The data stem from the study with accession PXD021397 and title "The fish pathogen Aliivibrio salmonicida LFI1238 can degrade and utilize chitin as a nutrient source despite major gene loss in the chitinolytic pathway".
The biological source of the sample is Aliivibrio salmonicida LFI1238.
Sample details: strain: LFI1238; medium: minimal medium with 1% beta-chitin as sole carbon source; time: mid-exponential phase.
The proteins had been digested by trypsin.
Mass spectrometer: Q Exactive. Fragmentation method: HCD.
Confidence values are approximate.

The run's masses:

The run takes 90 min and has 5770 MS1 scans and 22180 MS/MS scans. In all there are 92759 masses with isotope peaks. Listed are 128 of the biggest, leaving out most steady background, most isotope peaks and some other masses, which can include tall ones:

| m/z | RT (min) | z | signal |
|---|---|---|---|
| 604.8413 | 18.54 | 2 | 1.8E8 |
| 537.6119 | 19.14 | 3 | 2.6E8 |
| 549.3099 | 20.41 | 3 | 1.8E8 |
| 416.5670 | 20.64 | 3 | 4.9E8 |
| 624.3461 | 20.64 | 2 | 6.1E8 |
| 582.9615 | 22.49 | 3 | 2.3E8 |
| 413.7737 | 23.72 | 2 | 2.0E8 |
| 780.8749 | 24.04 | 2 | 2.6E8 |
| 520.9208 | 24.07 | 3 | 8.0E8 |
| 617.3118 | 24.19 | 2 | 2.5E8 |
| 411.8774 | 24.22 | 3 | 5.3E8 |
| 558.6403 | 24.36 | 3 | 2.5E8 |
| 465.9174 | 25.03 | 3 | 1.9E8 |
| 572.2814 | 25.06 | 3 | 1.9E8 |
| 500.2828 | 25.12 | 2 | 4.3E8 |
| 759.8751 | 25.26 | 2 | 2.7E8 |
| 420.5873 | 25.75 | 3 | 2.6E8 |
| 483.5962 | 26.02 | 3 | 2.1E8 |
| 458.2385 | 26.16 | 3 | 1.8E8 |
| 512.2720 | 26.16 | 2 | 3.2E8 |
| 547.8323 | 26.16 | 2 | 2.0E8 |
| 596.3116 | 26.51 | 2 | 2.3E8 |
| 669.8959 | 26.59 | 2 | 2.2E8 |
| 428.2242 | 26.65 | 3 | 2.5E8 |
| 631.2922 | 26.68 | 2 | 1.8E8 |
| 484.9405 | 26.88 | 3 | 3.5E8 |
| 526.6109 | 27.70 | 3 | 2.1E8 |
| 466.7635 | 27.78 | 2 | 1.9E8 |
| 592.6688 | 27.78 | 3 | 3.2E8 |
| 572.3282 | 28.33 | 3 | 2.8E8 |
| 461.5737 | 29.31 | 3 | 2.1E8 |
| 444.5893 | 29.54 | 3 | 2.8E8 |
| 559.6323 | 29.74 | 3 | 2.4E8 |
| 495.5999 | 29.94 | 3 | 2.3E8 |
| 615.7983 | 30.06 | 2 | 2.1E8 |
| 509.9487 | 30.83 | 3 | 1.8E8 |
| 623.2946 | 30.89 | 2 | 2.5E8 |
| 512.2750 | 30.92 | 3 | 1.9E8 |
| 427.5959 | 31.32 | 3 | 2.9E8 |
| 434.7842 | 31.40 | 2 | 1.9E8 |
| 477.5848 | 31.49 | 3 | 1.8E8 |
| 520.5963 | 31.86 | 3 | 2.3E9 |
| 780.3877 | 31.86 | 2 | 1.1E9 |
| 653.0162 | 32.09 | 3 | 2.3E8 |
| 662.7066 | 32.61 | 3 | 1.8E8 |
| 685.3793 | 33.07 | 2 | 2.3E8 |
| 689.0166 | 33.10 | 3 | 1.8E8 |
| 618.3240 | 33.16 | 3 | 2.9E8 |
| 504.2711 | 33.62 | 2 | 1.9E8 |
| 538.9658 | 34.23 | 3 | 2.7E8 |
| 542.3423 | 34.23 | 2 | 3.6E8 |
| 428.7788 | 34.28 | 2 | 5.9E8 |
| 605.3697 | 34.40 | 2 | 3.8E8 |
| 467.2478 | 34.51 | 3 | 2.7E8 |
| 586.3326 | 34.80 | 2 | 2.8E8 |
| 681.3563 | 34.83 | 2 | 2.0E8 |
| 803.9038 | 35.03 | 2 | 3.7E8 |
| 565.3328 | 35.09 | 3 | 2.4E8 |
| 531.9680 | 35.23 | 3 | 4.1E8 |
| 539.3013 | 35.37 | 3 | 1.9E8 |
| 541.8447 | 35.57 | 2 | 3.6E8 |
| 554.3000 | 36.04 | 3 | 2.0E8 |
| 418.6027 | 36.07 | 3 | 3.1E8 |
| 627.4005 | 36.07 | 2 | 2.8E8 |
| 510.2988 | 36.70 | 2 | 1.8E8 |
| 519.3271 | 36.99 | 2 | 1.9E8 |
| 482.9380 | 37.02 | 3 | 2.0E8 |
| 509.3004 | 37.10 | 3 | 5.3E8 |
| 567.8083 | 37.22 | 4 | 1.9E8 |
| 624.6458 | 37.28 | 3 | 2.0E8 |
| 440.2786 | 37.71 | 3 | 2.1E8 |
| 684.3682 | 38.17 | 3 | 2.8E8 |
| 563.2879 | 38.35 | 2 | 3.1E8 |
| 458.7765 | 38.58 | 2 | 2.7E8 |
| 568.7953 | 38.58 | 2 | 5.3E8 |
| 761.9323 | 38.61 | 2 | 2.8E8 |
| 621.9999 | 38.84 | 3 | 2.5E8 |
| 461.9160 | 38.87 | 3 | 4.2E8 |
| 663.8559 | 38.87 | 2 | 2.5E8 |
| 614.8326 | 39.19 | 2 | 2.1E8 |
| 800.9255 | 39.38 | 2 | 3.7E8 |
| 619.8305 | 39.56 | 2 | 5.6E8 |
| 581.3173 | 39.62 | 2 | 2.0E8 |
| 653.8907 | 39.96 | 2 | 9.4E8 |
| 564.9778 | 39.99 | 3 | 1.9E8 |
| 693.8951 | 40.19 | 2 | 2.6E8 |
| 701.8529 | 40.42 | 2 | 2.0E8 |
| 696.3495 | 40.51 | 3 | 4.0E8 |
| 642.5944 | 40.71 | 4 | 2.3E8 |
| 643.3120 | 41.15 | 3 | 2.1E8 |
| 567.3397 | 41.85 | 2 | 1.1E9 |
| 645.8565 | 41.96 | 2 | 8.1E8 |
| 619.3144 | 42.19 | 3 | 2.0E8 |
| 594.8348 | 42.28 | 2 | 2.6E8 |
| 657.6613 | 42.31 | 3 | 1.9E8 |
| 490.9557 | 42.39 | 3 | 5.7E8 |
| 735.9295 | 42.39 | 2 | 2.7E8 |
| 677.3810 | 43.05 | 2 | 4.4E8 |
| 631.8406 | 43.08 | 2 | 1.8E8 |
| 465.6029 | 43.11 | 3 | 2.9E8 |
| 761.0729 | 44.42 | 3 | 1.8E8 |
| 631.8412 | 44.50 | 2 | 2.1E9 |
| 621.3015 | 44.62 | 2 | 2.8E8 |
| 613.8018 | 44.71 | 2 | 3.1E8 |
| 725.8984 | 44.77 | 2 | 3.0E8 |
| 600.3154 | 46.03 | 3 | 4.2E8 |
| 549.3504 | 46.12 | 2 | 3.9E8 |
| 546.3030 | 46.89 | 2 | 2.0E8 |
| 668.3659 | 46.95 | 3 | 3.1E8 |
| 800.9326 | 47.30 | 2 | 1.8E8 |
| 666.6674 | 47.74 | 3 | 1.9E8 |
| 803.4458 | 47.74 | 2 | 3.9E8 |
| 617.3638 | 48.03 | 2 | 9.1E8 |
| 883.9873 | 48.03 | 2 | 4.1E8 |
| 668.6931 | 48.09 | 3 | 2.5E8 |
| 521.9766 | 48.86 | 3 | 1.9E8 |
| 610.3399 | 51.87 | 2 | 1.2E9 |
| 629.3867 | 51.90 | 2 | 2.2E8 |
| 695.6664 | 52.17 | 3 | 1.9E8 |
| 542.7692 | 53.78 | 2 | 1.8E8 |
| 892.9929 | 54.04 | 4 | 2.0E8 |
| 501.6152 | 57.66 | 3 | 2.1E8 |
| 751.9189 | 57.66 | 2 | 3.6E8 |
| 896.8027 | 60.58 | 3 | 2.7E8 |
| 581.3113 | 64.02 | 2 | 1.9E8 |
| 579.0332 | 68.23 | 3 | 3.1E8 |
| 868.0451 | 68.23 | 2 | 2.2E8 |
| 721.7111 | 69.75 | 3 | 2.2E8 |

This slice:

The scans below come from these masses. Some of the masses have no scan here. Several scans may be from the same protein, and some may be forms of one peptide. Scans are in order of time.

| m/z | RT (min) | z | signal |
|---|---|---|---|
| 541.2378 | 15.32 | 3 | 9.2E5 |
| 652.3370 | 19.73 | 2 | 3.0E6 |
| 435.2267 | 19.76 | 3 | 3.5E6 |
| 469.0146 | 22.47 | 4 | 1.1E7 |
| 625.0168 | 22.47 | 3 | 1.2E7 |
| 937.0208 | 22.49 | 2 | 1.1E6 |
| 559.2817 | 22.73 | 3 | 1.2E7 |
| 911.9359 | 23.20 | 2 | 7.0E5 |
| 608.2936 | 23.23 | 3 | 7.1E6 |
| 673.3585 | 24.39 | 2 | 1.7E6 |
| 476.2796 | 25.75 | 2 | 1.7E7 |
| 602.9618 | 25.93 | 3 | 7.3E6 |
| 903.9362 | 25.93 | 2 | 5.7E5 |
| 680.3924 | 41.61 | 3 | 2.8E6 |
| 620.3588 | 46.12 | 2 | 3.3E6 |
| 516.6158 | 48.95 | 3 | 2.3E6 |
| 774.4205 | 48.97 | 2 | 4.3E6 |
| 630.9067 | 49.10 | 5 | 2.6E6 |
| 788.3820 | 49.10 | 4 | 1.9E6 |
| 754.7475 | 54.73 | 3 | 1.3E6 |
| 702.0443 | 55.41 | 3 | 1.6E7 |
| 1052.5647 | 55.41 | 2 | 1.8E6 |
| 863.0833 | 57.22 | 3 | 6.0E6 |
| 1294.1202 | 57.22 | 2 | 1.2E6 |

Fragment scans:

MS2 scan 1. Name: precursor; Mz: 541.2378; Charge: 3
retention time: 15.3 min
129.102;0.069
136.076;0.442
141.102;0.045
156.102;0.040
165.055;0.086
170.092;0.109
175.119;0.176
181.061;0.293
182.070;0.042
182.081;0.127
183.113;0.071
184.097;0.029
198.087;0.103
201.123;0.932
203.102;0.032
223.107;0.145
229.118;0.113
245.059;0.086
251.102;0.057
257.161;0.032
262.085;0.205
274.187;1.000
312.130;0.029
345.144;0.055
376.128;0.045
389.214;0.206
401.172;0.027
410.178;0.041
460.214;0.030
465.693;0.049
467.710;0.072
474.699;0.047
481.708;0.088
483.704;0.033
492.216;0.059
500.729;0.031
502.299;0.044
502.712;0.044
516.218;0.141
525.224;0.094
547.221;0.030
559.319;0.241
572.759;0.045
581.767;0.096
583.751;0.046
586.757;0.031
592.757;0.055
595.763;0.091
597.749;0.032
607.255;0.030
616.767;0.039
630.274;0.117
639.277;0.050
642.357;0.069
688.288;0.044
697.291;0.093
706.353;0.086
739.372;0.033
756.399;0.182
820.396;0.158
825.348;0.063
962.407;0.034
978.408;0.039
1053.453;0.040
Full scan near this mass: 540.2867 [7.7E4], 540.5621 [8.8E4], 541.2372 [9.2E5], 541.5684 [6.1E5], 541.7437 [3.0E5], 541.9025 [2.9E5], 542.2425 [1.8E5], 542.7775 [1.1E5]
Rank 1: DLTEHDRGEHSYY
Conf.: very likely, 90%
Interpreted peaks: 136.08 imm(Y) | 182.08 y1 | 201.12 a2 | 229.12 b2 | 345.14 y2 | 586.76 b10-18^2+ | 595.76 b10^2+ | 630.27 b11-18^2+ | 639.28 b11^2+ | 688.29 y11-18^2+ | 697.29 y11^2+ | 1053.45 b9
Likely interfering peptide: NM(ox)NM(ox)GIDVR, charge 2, m/z 541.24; its peaks: 175.12 y1 | 262.09 b2 | 274.19 y2 | 376.13 b3 | 389.21 y3 | 502.30 y4 | 559.32 y5 | 706.35 y6 | 820.40 y7

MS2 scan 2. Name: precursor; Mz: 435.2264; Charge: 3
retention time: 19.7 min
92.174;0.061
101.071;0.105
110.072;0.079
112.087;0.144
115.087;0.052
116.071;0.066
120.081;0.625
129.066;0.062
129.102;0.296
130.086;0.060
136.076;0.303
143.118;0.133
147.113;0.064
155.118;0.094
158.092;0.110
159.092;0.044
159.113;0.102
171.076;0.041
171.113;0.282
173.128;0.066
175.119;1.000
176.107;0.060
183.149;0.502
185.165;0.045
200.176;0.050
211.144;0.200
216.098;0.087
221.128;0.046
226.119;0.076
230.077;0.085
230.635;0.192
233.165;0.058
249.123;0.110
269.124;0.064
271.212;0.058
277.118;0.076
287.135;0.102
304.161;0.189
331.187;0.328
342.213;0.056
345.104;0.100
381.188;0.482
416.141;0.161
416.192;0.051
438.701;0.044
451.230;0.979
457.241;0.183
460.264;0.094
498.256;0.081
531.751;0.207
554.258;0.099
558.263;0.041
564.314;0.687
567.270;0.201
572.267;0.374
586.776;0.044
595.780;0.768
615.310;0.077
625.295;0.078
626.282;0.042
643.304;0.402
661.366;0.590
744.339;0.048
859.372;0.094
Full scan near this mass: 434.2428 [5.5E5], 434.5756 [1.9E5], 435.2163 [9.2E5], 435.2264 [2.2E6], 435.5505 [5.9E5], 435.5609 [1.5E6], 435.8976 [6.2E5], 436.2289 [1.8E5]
Rank 1: KVNDDAPLFER
Conf.: near certain, 99%
Interpreted peaks: 112.09 imm(R-17) | 120.08 imm(F) | 158.09 y1-17 | 175.12 y1 | 200.18 a2 | 211.14 b2-17 | 226.12 y3^2+ | 230.08 internal ND | 249.12 internal FE-28 | 277.12 internal FE | 287.14 y2-17 | 304.16 y2 | 331.19 y5^2+ | 342.21 b3 | 345.10 internal NDD | 416.14 internal NDDA | 451.23 y3 | 457.24 b4 | 554.26 b5-18 | 564.31 y4 | 572.27 b5 | 615.31 a6 | 625.30 b6-18 | 626.28 b6-17 | 643.30 b6 | 661.37 y5

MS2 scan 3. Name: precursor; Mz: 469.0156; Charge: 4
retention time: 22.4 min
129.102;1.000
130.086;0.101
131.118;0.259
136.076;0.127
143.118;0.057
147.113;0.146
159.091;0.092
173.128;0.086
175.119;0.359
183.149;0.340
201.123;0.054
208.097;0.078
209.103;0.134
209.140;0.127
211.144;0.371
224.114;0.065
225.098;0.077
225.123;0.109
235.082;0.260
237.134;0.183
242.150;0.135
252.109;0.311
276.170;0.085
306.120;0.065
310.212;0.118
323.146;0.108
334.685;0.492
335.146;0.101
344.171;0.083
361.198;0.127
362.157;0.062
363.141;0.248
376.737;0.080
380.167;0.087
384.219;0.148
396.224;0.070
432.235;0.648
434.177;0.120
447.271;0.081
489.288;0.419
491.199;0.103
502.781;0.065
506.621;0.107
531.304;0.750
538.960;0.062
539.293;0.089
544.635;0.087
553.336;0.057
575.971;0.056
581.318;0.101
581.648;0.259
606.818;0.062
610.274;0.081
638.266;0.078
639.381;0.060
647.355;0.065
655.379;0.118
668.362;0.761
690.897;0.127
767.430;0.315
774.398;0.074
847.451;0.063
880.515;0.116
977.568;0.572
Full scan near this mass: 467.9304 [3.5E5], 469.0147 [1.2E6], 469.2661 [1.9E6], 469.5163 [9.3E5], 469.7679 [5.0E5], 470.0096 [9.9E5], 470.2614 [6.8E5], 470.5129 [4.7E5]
Rank 1: LQNHAGFKPLVHVAWR
Conf.: near certain, 99%
Interpreted peaks: 159.09 imm(W) | 175.12 y1 | 183.15 internal PL-28 | 209.10 internal HA | 209.14 internal VH-28 | 211.14 internal PL | 224.11 internal NH-28 | 225.12 b2-17 | 237.13 internal VH | 242.15 b2 | 252.11 internal NH | 276.17 internal FK | 310.21 internal PLV | 323.15 internal NHA | 334.69 y5^2+ | 344.17 y2-17 | 361.20 y2 | 380.17 internal QNH | 384.22 y6^2+ | 432.24 y3 | 447.27 internal PLVH | 489.29 y8^2+ | 506.62 y13^3+ | 531.30 y4 | 544.64 y14^3+ | 553.34 y9^2+ | 655.38 y11^2+ | 668.36 y5 | 690.90 y12^2+ | 767.43 y6 | 880.52 y7 | 977.57 y8

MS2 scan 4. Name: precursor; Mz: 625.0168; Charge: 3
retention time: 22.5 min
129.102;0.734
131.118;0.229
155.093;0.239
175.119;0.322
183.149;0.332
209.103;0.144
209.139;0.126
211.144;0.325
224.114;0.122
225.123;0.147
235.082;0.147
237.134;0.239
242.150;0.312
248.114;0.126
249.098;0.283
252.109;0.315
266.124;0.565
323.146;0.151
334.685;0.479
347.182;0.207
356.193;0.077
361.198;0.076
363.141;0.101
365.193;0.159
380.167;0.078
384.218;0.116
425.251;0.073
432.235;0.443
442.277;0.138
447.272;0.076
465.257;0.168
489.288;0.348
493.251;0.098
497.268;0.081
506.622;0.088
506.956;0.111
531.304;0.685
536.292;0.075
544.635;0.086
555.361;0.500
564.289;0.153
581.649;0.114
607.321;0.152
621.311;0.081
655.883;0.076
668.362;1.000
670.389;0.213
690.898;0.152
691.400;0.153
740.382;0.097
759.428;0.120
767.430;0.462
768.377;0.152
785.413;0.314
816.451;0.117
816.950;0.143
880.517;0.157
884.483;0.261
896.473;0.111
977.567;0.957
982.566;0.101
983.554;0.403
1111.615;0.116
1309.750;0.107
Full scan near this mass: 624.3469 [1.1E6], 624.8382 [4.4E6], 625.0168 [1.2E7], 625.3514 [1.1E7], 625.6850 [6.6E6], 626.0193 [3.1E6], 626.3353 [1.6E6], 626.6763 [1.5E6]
The same neutral mass as scan 3, in a different charge state and at about the same time. Recurring here: that scan's y6, y6^2+, y7, y8, y8^2+, y12^2+, y13^3+ and y14^3+.
Rank 1: LQNHAGFKPLVHVAWR
Conf.: near certain, 99%
Interpreted peaks: 175.12 y1 | 183.15 internal PL-28 | 209.10 internal HA | 209.14 internal VH-28 | 211.14 internal PL | 224.11 internal NH-28 | 225.12 b2-17 | 237.13 internal VH | 242.15 b2 | 252.11 internal NH | 266.12 internal HAG | 323.15 internal NHA | 334.69 y5^2+ | 356.19 b3 | 361.20 y2 | 380.17 internal QNH | 384.22 y6^2+ | 432.24 y3 | 447.27 internal PLVH | 465.26 a4 | 489.29 y8^2+ | 493.25 b4 | 497.27 b9^2+ | 506.62 y13^3+ | 506.96 y13^3+ iso1 | 531.30 y4 | 536.29 a5 | 544.64 y14^3+ | 564.29 b5 | 621.31 b6 | 668.36 y5 | 690.90 y12^2+ | 691.40 y12^2+ iso1 | 740.38 a7 | 759.43 y13^2+ | 767.43 y6 | 768.38 b7 | 816.45 y14^2+ | 816.95 y14^2+ iso1 | 880.52 y7 | 896.47 b8 | 977.57 y8 | 1309.75 y11

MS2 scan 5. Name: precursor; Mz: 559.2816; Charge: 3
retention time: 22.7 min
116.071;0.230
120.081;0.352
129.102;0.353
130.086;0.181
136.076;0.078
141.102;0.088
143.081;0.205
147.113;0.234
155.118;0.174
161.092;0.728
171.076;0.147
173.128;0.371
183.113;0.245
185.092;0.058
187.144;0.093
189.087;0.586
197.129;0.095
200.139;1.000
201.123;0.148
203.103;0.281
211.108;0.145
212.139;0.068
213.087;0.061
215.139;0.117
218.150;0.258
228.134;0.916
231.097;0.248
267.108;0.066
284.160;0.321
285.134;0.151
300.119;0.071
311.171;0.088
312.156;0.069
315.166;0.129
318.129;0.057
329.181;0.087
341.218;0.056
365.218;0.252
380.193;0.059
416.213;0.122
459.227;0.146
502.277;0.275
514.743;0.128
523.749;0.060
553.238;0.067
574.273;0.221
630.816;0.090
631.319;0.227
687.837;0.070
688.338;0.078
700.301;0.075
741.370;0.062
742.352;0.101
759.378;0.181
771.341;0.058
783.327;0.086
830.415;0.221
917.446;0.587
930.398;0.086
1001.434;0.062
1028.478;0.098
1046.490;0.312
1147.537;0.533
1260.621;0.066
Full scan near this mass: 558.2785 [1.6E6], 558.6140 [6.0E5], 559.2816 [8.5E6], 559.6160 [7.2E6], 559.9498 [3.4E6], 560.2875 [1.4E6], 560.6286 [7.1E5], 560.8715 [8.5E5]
Rank 1: TSINITESAQEHFAK
Conf.: near certain, 99%
Interpreted peaks: 120.08 imm(F) | 129.10 y1-18 | 130.09 y1-17 | 147.11 y1 | 161.09 a2 | 171.08 b2-18 | 183.11 y3^2+ | 187.14 internal IT-28 | 189.09 b2 | 197.13 internal IT-18 | 200.14 y2-18 | 201.12 y2-17 | 203.10 internal TE-28 | 213.09 internal TE-18 | 215.14 internal IT | 218.15 y2 | 228.13 internal IN | 231.10 internal TE | 267.11 internal EH | 284.16 b3-18 | 285.13 internal HF | 300.12 internal TES-18 | 311.17 internal NIT-18 | 315.17 internal SIN | 318.13 internal TES | 329.18 internal NIT | 341.22 internal INI | 365.22 y3 | 380.19 y6^2+ | 416.21 b4 | 459.23 y8^2+ | 502.28 y4 | 514.74 y9-18^2+ | 523.75 y9^2+ | 574.27 y10^2+ | 630.82 y11^2+ | 631.32 y5 | 687.84 y12^2+ | 688.34 y12^2+ iso1 | 741.37 b7-18 | 830.42 y7 | 1046.49 y9 | 1147.54 y10 | 1260.62 y11

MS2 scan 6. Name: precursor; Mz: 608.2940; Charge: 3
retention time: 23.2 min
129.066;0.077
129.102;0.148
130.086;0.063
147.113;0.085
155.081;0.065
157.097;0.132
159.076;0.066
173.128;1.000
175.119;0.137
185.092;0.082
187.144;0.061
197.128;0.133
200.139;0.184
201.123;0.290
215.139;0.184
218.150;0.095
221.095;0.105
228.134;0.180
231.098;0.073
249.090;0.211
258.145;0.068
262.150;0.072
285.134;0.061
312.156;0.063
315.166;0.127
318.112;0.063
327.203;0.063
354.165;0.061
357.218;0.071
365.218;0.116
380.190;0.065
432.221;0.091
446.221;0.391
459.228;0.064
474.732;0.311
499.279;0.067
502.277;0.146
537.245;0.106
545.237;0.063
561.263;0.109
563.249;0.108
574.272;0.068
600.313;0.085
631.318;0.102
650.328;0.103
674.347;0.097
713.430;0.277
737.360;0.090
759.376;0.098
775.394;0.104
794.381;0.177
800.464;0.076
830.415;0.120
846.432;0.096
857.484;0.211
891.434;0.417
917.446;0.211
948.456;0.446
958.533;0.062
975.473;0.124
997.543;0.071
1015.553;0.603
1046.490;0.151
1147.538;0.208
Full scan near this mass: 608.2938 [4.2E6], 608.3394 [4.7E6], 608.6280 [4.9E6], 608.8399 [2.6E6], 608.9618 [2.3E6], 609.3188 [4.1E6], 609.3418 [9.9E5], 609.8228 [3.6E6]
Compared with scan 5, this peptide measures about 147.04 Da heavier. The peaks in common include that scan's y4, y5, y6^2+, y7, y8^2+, y9, y10 and y10^2+. Moved by the same mass: that scan's b4 to 563.25 (b5 here).
Rank 1: M(ox)TSINITESAQEHFAK
Conf.: near certain, 99%
Interpreted peaks: 129.10 y1-18 | 130.09 y1-17 | 147.11 y1 | 185.09 b2-64 | 200.14 y2-18 | 201.12 y2-17 | 218.15 y2 | 221.10 a2 | 249.09 b2 | 315.17 internal SIN | 318.11 b3-18 | 365.22 y3 | 380.19 y6^2+ | 459.23 y8^2+ | 502.28 y4 | 545.24 b5-18 | 563.25 b5 | 574.27 y10^2+ | 631.32 y5 | 759.38 y6 | 830.42 y7 | 917.45 y8 | 1046.49 y9 | 1147.54 y10
Likely interfering peptide: TVGTGSPLQISR, charge 2, m/z 608.34; its peaks: 175.12 y1 | 258.15 b3 | 262.15 y2 | 713.43 y6 | 800.46 y7 | 857.48 y8 | 958.53 y9 | 1015.55 y10

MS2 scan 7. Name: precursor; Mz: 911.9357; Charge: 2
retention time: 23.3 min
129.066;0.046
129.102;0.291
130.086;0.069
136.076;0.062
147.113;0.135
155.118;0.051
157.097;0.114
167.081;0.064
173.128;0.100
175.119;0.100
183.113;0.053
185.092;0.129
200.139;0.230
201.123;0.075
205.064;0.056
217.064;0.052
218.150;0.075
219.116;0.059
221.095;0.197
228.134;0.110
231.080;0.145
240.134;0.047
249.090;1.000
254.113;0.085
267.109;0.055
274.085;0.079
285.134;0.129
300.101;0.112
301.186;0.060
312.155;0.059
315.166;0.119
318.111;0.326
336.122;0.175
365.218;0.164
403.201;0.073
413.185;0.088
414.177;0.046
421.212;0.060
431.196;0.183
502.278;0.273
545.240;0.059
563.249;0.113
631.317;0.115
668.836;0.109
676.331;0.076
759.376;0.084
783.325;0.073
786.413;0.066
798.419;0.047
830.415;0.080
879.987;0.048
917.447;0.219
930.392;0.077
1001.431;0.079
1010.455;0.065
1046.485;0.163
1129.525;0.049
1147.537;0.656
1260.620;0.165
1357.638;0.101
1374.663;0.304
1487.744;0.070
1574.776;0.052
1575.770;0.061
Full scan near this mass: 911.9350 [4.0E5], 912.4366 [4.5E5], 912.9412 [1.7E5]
The same neutral mass as scan 6, at another charge and at about the same time. The peaks in common include that scan's y3, y4, y5, y6, y7, y8, y9 and y10.
Rank 1: M(ox)TSINITESAQEHFAK
Conf.: near certain, 99%
Interpreted peaks: 129.10 y1-18 | 130.09 y1-17 | 147.11 y1 | 185.09 b2-64 | 200.14 y2-18 | 201.12 y2-17 | 218.15 y2 | 221.10 a2 | 228.13 internal IN | 231.08 b2-18 | 249.09 b2 | 267.11 internal EH | 285.13 internal HF | 315.17 internal SIN | 318.11 b3-18 | 336.12 b3 | 365.22 y3 | 414.18 internal EHF | 431.20 b4-18 | 502.28 y4 | 545.24 b5-18 | 563.25 b5 | 631.32 y5 | 676.33 b6 | 759.38 y6 | 830.42 y7 | 917.45 y8 | 1046.49 y9 | 1129.53 y10-18 | 1147.54 y10 | 1260.62 y11 | 1357.64 y12-17 | 1374.66 y12 | 1487.74 y13 | 1574.78 y14 | 1575.77 y14 iso1

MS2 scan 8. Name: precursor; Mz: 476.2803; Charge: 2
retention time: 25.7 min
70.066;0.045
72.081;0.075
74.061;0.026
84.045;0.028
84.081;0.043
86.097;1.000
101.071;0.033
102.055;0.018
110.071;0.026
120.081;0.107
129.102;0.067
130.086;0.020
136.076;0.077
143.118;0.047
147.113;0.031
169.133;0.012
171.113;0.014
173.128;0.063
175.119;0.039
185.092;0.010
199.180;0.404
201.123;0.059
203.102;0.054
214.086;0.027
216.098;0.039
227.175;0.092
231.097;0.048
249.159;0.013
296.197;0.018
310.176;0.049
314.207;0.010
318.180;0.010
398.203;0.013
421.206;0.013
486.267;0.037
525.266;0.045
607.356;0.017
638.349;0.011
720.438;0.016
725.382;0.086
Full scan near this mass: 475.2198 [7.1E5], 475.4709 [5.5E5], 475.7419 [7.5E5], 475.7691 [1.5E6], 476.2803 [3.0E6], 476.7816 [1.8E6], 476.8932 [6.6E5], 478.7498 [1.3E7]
Rank 1: LLSLSQYK
Conf.: near certain, 99%
Interpreted peaks: 84.05 imm(Q-17) | 84.08 imm(K-17) | 86.10 imm(L/I) | 101.07 imm(Q) | 129.10 y1-18 | 130.09 y1-17 | 136.08 imm(Y) | 147.11 y1 | 173.13 internal LS-28 | 199.18 a2 | 201.12 internal LS | 216.10 internal SQ | 227.18 b2 | 296.20 b3-18 | 310.18 y2 | 314.21 b3 | 421.21 y3-17 | 525.27 y4 | 638.35 y5 | 725.38 y6

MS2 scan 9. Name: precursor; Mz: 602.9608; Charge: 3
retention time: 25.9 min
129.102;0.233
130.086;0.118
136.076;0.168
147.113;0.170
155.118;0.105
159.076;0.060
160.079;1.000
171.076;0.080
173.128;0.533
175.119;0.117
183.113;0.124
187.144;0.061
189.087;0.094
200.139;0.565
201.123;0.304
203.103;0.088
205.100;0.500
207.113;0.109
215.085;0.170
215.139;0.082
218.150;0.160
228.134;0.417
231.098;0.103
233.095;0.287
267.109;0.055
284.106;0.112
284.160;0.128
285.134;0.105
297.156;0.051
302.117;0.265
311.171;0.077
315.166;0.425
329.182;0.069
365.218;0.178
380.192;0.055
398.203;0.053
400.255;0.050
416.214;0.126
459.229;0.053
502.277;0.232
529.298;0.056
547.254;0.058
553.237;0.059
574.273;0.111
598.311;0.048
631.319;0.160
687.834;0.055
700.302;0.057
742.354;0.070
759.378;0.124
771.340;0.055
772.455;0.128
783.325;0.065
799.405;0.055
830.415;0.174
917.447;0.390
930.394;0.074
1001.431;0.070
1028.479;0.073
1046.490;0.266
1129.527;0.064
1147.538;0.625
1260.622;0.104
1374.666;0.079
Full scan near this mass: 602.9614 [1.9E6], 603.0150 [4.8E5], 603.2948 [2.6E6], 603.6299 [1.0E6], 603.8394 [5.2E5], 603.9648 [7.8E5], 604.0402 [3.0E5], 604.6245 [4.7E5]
Compared with scan 7, this peptide measures about 16.00 Da lighter. Recurring here: that scan's y5, y6, y7, y8, y9, y10, y11 and y12. Moved by the same mass: scan 7's b2 to 233.10, b5 to 547.25.
Rank 1: MTSINITESAQEHFAK
Conf.: near certain, 99%
Interpreted peaks: 129.10 y1-18 | 130.09 y1-17 | 147.11 y1 | 159.08 internal SA | 171.08 internal TS-18 | 183.11 y3^2+ | 187.14 internal IT-28 | 189.09 internal TS | 200.14 y2-18 | 201.12 y2-17 | 203.10 internal TE-28 | 205.10 a2 | 215.09 b2-18 | 215.14 internal IT | 218.15 y2 | 228.13 internal IN | 231.10 internal TE | 233.10 b2 | 267.11 internal EH | 285.13 internal HF | 297.16 internal SIN-18 | 302.12 b3-18 | 311.17 internal NIT-18 | 315.17 internal SIN | 329.18 internal NIT | 365.22 y3 | 380.19 y6^2+ | 416.21 internal TSIN | 459.23 y8^2+ | 502.28 y4 | 547.25 b5 | 574.27 y10^2+ | 631.32 y5 | 687.83 y12^2+ | 742.35 y6-17 | 759.38 y6 | 830.42 y7 | 917.45 y8 | 1028.48 y9-18 | 1046.49 y9 | 1129.53 y10-18 | 1147.54 y10 | 1260.62 y11 | 1374.67 y12

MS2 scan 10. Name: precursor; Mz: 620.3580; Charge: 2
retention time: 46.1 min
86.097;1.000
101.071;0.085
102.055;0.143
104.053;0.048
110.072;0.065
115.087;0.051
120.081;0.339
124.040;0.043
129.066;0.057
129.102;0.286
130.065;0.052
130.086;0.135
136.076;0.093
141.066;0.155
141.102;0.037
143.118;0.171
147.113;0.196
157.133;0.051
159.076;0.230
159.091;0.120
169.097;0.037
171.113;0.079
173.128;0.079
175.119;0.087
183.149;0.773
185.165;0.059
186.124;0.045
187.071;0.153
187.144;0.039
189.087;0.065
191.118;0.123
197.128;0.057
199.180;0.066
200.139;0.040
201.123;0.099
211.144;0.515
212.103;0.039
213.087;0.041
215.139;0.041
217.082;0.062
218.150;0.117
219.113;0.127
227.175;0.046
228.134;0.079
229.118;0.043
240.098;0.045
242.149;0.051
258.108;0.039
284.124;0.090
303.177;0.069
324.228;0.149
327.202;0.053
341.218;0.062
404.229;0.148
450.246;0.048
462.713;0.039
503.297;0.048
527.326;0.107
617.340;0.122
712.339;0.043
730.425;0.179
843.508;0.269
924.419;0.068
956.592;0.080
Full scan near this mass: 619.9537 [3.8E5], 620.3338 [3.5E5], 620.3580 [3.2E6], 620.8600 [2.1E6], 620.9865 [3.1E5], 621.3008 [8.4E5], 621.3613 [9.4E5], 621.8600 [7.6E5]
Rank 1: GEPLLLNVWAK
Conf.: near certain, 99%
Interpreted peaks: 86.10 imm(L/I) | 102.06 imm(E) | 129.10 y1-18 | 130.09 y1-17 | 147.11 y1 | 159.08 a2 | 159.09 imm(W) | 187.07 b2 | 200.14 y2-18 | 201.12 y2-17 | 218.15 y2 | 284.12 b3 | 324.23 internal PLL | 327.20 internal LNV | 341.22 internal LLN | 404.23 y3 | 503.30 y4 | 527.33 y9^2+ | 617.34 y5 | 730.43 y6 | 843.51 y7 | 956.59 y8

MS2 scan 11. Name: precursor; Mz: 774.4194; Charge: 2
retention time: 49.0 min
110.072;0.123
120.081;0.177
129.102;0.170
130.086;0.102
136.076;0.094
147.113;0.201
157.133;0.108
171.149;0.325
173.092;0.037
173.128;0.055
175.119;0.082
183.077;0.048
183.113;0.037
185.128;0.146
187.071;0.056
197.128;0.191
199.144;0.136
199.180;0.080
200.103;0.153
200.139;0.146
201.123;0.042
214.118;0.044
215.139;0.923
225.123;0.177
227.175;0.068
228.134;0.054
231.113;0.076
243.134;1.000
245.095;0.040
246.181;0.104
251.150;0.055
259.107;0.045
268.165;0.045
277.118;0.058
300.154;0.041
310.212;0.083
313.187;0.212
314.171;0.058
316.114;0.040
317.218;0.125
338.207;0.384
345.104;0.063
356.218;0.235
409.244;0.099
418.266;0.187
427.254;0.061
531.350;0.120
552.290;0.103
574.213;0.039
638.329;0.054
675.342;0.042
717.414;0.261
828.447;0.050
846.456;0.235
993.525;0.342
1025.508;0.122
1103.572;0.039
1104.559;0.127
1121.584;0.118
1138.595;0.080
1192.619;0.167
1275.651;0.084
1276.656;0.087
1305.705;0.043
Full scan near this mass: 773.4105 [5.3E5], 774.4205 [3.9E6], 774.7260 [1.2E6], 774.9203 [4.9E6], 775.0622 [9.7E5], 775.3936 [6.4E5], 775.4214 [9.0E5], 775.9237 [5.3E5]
Rank 1: ELLAQFEGELTAVK
Conf.: near certain, 99%
Interpreted peaks: 120.08 imm(F) | 129.10 y1-18 | 130.09 y1-17 | 147.11 y1 | 157.13 internal LA-28 | 173.09 internal TA | 185.13 internal LA | 187.07 internal EG | 199.18 internal LL-28 | 200.10 internal AQ | 215.14 a2 | 225.12 b2-18 | 227.18 internal LL | 243.13 b2 | 246.18 y2 | 259.11 internal FE-18 | 277.12 internal FE | 300.15 internal GEL | 313.19 internal LAQ | 316.11 internal EGE | 317.22 y3 | 338.21 b3-18 | 356.22 b3 | 409.24 b4-18 | 418.27 y4 | 427.25 b4 | 531.35 y5 | 552.29 y10-18^2+ | 717.41 y7 | 828.45 y8-18 | 846.46 y8 | 993.53 y9 | 1103.57 y10-18 | 1104.56 y10-17 | 1121.58 y10 | 1192.62 y11 | 1305.71 y12

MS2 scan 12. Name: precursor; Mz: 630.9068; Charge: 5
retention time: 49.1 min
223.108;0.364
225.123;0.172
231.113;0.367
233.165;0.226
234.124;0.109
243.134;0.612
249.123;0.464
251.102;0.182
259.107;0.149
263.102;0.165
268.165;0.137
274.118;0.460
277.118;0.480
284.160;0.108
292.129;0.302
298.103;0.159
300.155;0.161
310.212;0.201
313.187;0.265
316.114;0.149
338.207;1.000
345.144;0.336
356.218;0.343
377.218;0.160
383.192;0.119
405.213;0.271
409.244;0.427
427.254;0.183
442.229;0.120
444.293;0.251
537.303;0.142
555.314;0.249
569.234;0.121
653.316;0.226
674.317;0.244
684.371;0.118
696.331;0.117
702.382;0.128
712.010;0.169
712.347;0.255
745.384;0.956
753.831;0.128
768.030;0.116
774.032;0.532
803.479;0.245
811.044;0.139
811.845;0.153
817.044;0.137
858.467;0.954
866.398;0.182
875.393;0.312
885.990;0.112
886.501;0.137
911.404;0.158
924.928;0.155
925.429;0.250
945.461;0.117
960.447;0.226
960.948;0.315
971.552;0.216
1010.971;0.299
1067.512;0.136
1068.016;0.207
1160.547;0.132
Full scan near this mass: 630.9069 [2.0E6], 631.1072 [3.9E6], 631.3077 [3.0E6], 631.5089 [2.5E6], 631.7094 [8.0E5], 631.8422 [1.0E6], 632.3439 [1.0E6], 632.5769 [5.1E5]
Relative to scan 11, this peptide measures about 1602.67 Da heavier. Shared peaks include that scan's b2, b3 and b4.
Rank 1: ELLAQFEGELTAVKDLTEHDRGEHSYY
Conf.: near certain, 99%
Interpreted peaks: 223.11 internal SY-28 | 225.12 b2-18 | 243.13 b2 | 249.12 internal FE-28 | 251.10 internal SY | 259.11 internal FE-18 | 277.12 internal FE | 298.10 internal EGE-18 | 300.16 internal GEL | 313.19 internal LAQ | 316.11 internal EGE | 338.21 b3-18 | 345.14 y2 | 356.22 b3 | 409.24 b4-18 | 427.25 b4 | 537.30 b5-18 | 555.31 b5 | 569.23 y4 | 674.32 y17^3+ | 684.37 b6-18 | 702.38 b6 | 712.01 y18^3+ | 712.35 y18^3+ iso1 | 753.83 y12^2+ | 774.03 y20^3+ | 817.04 y21^3+ | 875.39 y14^2+ | 911.40 y7 | 924.93 y15^2+ | 925.43 y15^2+ iso1 | 960.45 y16^2+ | 960.95 y16^2+ iso1 | 1010.97 y17^2+ | 1067.51 y18^2+ | 1068.02 y18^2+ iso1 | 1160.55 y20^2+
Likely interfering peptide: GSFLIDADGLVR, charge 2, m/z 631.84; its peaks: 292.13 b3 | 405.21 b4 | 444.29 y4 | 745.38 y7 | 858.47 y8 | 971.55 y9

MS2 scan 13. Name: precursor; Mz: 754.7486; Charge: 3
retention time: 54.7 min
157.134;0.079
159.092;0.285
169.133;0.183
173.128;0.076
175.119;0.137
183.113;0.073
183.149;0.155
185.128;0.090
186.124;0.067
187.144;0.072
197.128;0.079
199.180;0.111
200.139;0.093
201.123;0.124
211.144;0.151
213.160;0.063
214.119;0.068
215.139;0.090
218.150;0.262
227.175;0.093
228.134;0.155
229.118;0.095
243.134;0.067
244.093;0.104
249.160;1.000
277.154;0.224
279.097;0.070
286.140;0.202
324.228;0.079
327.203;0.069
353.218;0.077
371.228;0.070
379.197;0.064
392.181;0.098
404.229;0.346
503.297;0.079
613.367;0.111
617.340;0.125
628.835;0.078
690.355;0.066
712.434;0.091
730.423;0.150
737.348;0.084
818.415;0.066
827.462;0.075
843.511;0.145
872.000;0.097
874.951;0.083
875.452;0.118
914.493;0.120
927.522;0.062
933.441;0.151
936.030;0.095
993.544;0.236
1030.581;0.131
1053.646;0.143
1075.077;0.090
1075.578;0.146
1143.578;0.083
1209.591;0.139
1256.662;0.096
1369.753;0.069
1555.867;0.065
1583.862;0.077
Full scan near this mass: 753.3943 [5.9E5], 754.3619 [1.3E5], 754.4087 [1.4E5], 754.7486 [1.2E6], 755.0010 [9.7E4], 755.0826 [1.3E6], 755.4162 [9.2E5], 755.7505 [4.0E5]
Against scan 10, the neutral mass is about 1022.52 Da heavier. Shared peaks include scan 10's y2, y3, y4, y5, y6 and y7. Shifted by that mass: scan 10's b2 to 1209.59 (b10 here).
Rank 1: LYDQSIFRGEPLLLNVWAK
Conf.: near certain, 99%
Interpreted peaks: 159.09 imm(W) | 183.15 internal PL-28 | 186.12 internal NV-28 | 199.18 internal LL-28 | 200.14 y2-18 | 201.12 y2-17 | 211.14 internal PL | 214.12 internal NV | 218.15 y2 | 227.18 internal LL | 228.13 internal LN | 244.09 internal DQ | 249.16 a2 | 277.15 b2 | 279.10 internal YD | 324.23 internal PLL | 327.20 internal LNV | 392.18 b3 | 404.23 y3 | 503.30 y4 | 617.34 y5 | 730.42 y6 | 843.51 y7 | 872.00 y15^2+ | 927.52 y16-17^2+ | 936.03 y16^2+ | 993.54 y17^2+ | 1053.65 y9 | 1075.08 y18^2+ | 1075.58 y18^2+ iso1 | 1209.59 b10

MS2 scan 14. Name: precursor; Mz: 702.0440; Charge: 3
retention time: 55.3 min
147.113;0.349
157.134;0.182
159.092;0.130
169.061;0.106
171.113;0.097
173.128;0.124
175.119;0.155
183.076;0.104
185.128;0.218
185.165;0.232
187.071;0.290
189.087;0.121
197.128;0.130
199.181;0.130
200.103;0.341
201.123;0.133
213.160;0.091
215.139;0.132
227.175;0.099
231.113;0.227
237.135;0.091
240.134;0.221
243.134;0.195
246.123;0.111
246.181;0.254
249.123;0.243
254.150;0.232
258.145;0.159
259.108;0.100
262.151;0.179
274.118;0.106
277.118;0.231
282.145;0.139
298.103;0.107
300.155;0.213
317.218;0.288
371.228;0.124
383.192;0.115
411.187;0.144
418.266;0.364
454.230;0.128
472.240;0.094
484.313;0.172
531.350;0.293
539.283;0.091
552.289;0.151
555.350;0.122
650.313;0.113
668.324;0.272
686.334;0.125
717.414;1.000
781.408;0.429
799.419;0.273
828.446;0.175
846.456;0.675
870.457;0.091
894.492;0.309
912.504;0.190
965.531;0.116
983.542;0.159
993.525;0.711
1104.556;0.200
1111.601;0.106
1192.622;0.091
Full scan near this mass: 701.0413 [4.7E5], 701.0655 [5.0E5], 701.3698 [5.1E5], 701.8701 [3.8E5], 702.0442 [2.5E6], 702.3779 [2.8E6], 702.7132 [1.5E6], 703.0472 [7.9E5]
Against scan 11, the neutral mass is about 556.29 Da heavier. Recurring here: that scan's y2, y3, y4, y5, y7, y8, y9 and y11. Moved by the same mass: that scan's b2 to 799.42 (b7 here), b3 to 912.50 (b8 here), b4 to 983.54 (b9 here).
Rank 1: EGIEKELLAQFEGELTAVK
Conf.: near certain, 99%
Interpreted peaks: 147.11 y1 | 157.13 internal LA-28 | 169.06 b2-18 | 171.11 internal GI | 185.13 internal LA | 187.07 b2 | 197.13 internal LT-18 | 199.18 internal LL-28 | 200.10 internal AQ | 201.12 y4-17^2+ | 215.14 internal LT | 227.18 internal LL | 240.13 internal EK-18 | 243.13 internal IE | 246.18 y2 | 249.12 internal FE-28 | 258.15 internal EK | 259.11 internal FE-18 | 277.12 internal FE | 282.15 b3-18 | 300.16 b3 | 317.22 y3 | 371.23 internal IEK | 411.19 b4-18 | 418.27 y4 | 484.31 internal KELL | 531.35 y5 | 539.28 b5-18 | 552.29 y10-18^2+ | 668.32 b6-18 | 686.33 b6 | 717.41 y7 | 781.41 b7-18 | 799.42 b7 | 828.45 y8-18 | 846.46 y8 | 894.49 b8-18 | 912.50 b8 | 965.53 b9-18 | 983.54 b9 | 993.53 y9 | 1104.56 y10-17 | 1111.60 b10 | 1192.62 y11

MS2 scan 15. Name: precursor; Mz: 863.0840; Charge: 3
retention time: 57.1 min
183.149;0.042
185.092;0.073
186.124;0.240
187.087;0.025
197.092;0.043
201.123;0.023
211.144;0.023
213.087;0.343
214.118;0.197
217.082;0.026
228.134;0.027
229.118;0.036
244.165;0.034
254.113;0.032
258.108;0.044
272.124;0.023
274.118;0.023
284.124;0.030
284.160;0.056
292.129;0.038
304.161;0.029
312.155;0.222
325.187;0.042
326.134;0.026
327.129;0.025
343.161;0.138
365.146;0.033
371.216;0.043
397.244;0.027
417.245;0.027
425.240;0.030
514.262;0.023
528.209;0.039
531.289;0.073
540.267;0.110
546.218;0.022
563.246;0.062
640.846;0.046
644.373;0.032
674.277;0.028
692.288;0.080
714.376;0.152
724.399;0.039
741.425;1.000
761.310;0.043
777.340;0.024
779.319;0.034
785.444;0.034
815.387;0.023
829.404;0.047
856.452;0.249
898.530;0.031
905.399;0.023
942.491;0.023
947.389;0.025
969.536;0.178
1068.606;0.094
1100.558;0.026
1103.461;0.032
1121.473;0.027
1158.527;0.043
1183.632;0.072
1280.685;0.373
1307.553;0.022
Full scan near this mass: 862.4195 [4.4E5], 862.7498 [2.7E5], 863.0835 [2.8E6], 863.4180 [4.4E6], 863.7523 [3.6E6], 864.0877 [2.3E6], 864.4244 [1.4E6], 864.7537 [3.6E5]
Rank 1: NVEPSSYQESWPDVLDPINLER
Conf.: near certain, 99%
Interpreted peaks: 183.15 internal PI-28 | 185.09 internal PS | 186.12 a2 | 197.09 b2-17 | 201.12 internal VE-28 | 211.14 internal PI | 213.09 internal PD | 214.12 b2 | 217.08 internal ES | 228.13 internal IN | 229.12 internal VE | 254.11 internal PSS-18 | 258.11 internal QE | 272.12 internal PSS | 274.12 internal SW | 292.13 internal YQ | 304.16 y2 | 312.16 internal PDV | 325.19 internal PIN | 326.13 b3-17 | 343.16 b3 | 371.22 y6^2+ | 417.25 y3 | 425.24 internal PDVL | 514.26 y4-17 | 531.29 y4 | 540.27 internal PDVLD | 563.25 internal PSSYQ | 640.85 y11^2+ | 644.37 y5 | 692.29 internal PSSYQE | 724.40 y6-17 | 741.43 y6 | 777.34 b7 | 856.45 y7 | 905.40 b8 | 969.54 y8 | 1068.61 y9 | 1103.46 b10-18 | 1121.47 b10 | 1183.63 y10 | 1280.69 y11 | 1307.55 b11

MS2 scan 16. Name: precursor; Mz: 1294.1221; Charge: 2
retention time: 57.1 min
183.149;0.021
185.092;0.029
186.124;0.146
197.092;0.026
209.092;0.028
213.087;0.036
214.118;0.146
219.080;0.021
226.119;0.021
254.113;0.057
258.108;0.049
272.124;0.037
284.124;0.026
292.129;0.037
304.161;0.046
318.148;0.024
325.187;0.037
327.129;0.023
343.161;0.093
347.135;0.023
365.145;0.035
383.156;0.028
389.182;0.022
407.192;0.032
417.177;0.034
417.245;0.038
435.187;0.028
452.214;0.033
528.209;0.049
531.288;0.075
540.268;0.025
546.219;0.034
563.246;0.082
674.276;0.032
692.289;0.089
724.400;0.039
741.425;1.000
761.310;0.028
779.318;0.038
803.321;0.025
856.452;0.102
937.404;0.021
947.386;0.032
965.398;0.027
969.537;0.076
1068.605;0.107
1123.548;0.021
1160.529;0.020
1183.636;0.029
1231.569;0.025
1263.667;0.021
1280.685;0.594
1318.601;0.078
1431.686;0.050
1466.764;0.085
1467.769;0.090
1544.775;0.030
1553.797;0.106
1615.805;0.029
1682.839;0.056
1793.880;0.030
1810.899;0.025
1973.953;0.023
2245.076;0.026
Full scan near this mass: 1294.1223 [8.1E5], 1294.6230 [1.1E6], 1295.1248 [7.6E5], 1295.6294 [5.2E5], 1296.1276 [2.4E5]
The same neutral mass as scan 15, at another charge and at about the same time. Recurring here: that scan's y3, y4, y6, y7, y8, y9, y10 and y11.
Rank 1: NVEPSSYQESWPDVLDPINLER
Conf.: near certain, 99%
Interpreted peaks: 185.09 internal PS | 186.12 a2 | 197.09 b2-17 | 213.09 internal PD | 214.12 b2 | 254.11 internal PSS-18 | 258.11 internal QE | 272.12 internal PSS | 292.13 internal YQ | 304.16 y2 | 325.19 internal PIN | 343.16 b3 | 417.25 y3 | 435.19 internal PSSY | 531.29 y4 | 540.27 internal PDVLD | 563.25 internal PSSYQ | 692.29 internal PSSYQE | 724.40 y6-17 | 741.43 y6 | 856.45 y7 | 969.54 y8 | 1068.61 y9 | 1183.64 y10 | 1263.67 y11-17 | 1280.69 y11 | 1466.76 y12 | 1467.77 y12 iso1 | 1553.80 y13 | 1682.84 y14 | 1793.88 y15-17 | 1810.90 y15 | 1973.95 y16 | 2245.08 y19

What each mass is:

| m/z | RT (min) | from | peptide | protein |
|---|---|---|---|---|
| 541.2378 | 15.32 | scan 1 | DLTEHDRGEHSYY | nfuA |
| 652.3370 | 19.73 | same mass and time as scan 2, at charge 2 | KVNDDAPLFER | nfuA |
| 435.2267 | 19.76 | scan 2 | KVNDDAPLFER | nfuA |
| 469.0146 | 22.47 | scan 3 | LQNHAGFKPLVHVAWR | Peptidoglycan-binding protein CsiV (B6ERW7) |
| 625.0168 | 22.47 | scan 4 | LQNHAGFKPLVHVAWR | Peptidoglycan-binding protein CsiV (B6ERW7) |
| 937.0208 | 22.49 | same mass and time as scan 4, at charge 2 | LQNHAGFKPLVHVAWR | Peptidoglycan-binding protein CsiV (B6ERW7) |
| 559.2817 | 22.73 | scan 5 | TSINITESAQEHFAK | nfuA |
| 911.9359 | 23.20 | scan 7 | M(ox)TSINITESAQEHFAK | nfuA |
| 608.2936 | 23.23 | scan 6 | M(ox)TSINITESAQEHFAK | nfuA |
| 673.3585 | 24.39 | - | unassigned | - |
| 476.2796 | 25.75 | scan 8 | LLSLSQYK | Peptidoglycan-binding protein CsiV (B6ERW7) |
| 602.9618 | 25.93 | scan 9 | MTSINITESAQEHFAK | nfuA |
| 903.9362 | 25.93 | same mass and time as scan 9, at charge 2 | MTSINITESAQEHFAK | nfuA |
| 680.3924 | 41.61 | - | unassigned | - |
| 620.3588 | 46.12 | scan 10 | GEPLLLNVWAK | dsbE |
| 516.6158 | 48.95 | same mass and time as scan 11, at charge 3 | ELLAQFEGELTAVK | nfuA |
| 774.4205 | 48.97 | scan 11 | ELLAQFEGELTAVK | nfuA |
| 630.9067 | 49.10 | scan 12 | ELLAQFEGELTAVKDLTEHDRGEHSYY | nfuA |
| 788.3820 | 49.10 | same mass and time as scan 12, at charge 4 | ELLAQFEGELTAVKDLTEHDRGEHSYY | nfuA |
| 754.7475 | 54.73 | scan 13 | LYDQSIFRGEPLLLNVWAK | dsbE |
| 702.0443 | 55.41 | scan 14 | EGIEKELLAQFEGELTAVK | nfuA |
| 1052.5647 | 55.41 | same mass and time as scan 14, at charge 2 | EGIEKELLAQFEGELTAVK | nfuA |
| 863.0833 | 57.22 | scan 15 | NVEPSSYQESWPDVLDPINLER | Peptidoglycan-binding protein CsiV (B6ERW7) |
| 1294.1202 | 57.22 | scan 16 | NVEPSSYQESWPDVLDPINLER | Peptidoglycan-binding protein CsiV (B6ERW7) |

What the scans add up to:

- Scans 1, 2, 5, 6, 7, 9, 11, 12 and 14: 7 peptides of Fe/S biogenesis protein NfuA (nfuA, B6ENV8). These scans cover residues 1-16, 102-112 and 163-194 of its 194 residues.
- Scans 3, 4, 8, 15 and 16: 3 peptides of Peptidoglycan-binding protein CsiV (VSAL_II0697, B6ERW7). These scans cover residues 31-52, 69-76 and 84-99 of its 296 residues.
- Scans 10 and 13: 2 peptides of Thiol:disulfide interchange protein DsbE (Cytochrome c biogenesis protein CcmG) (dsbE, B6EJ33). These scans cover residues 58-76 of its 182 residues.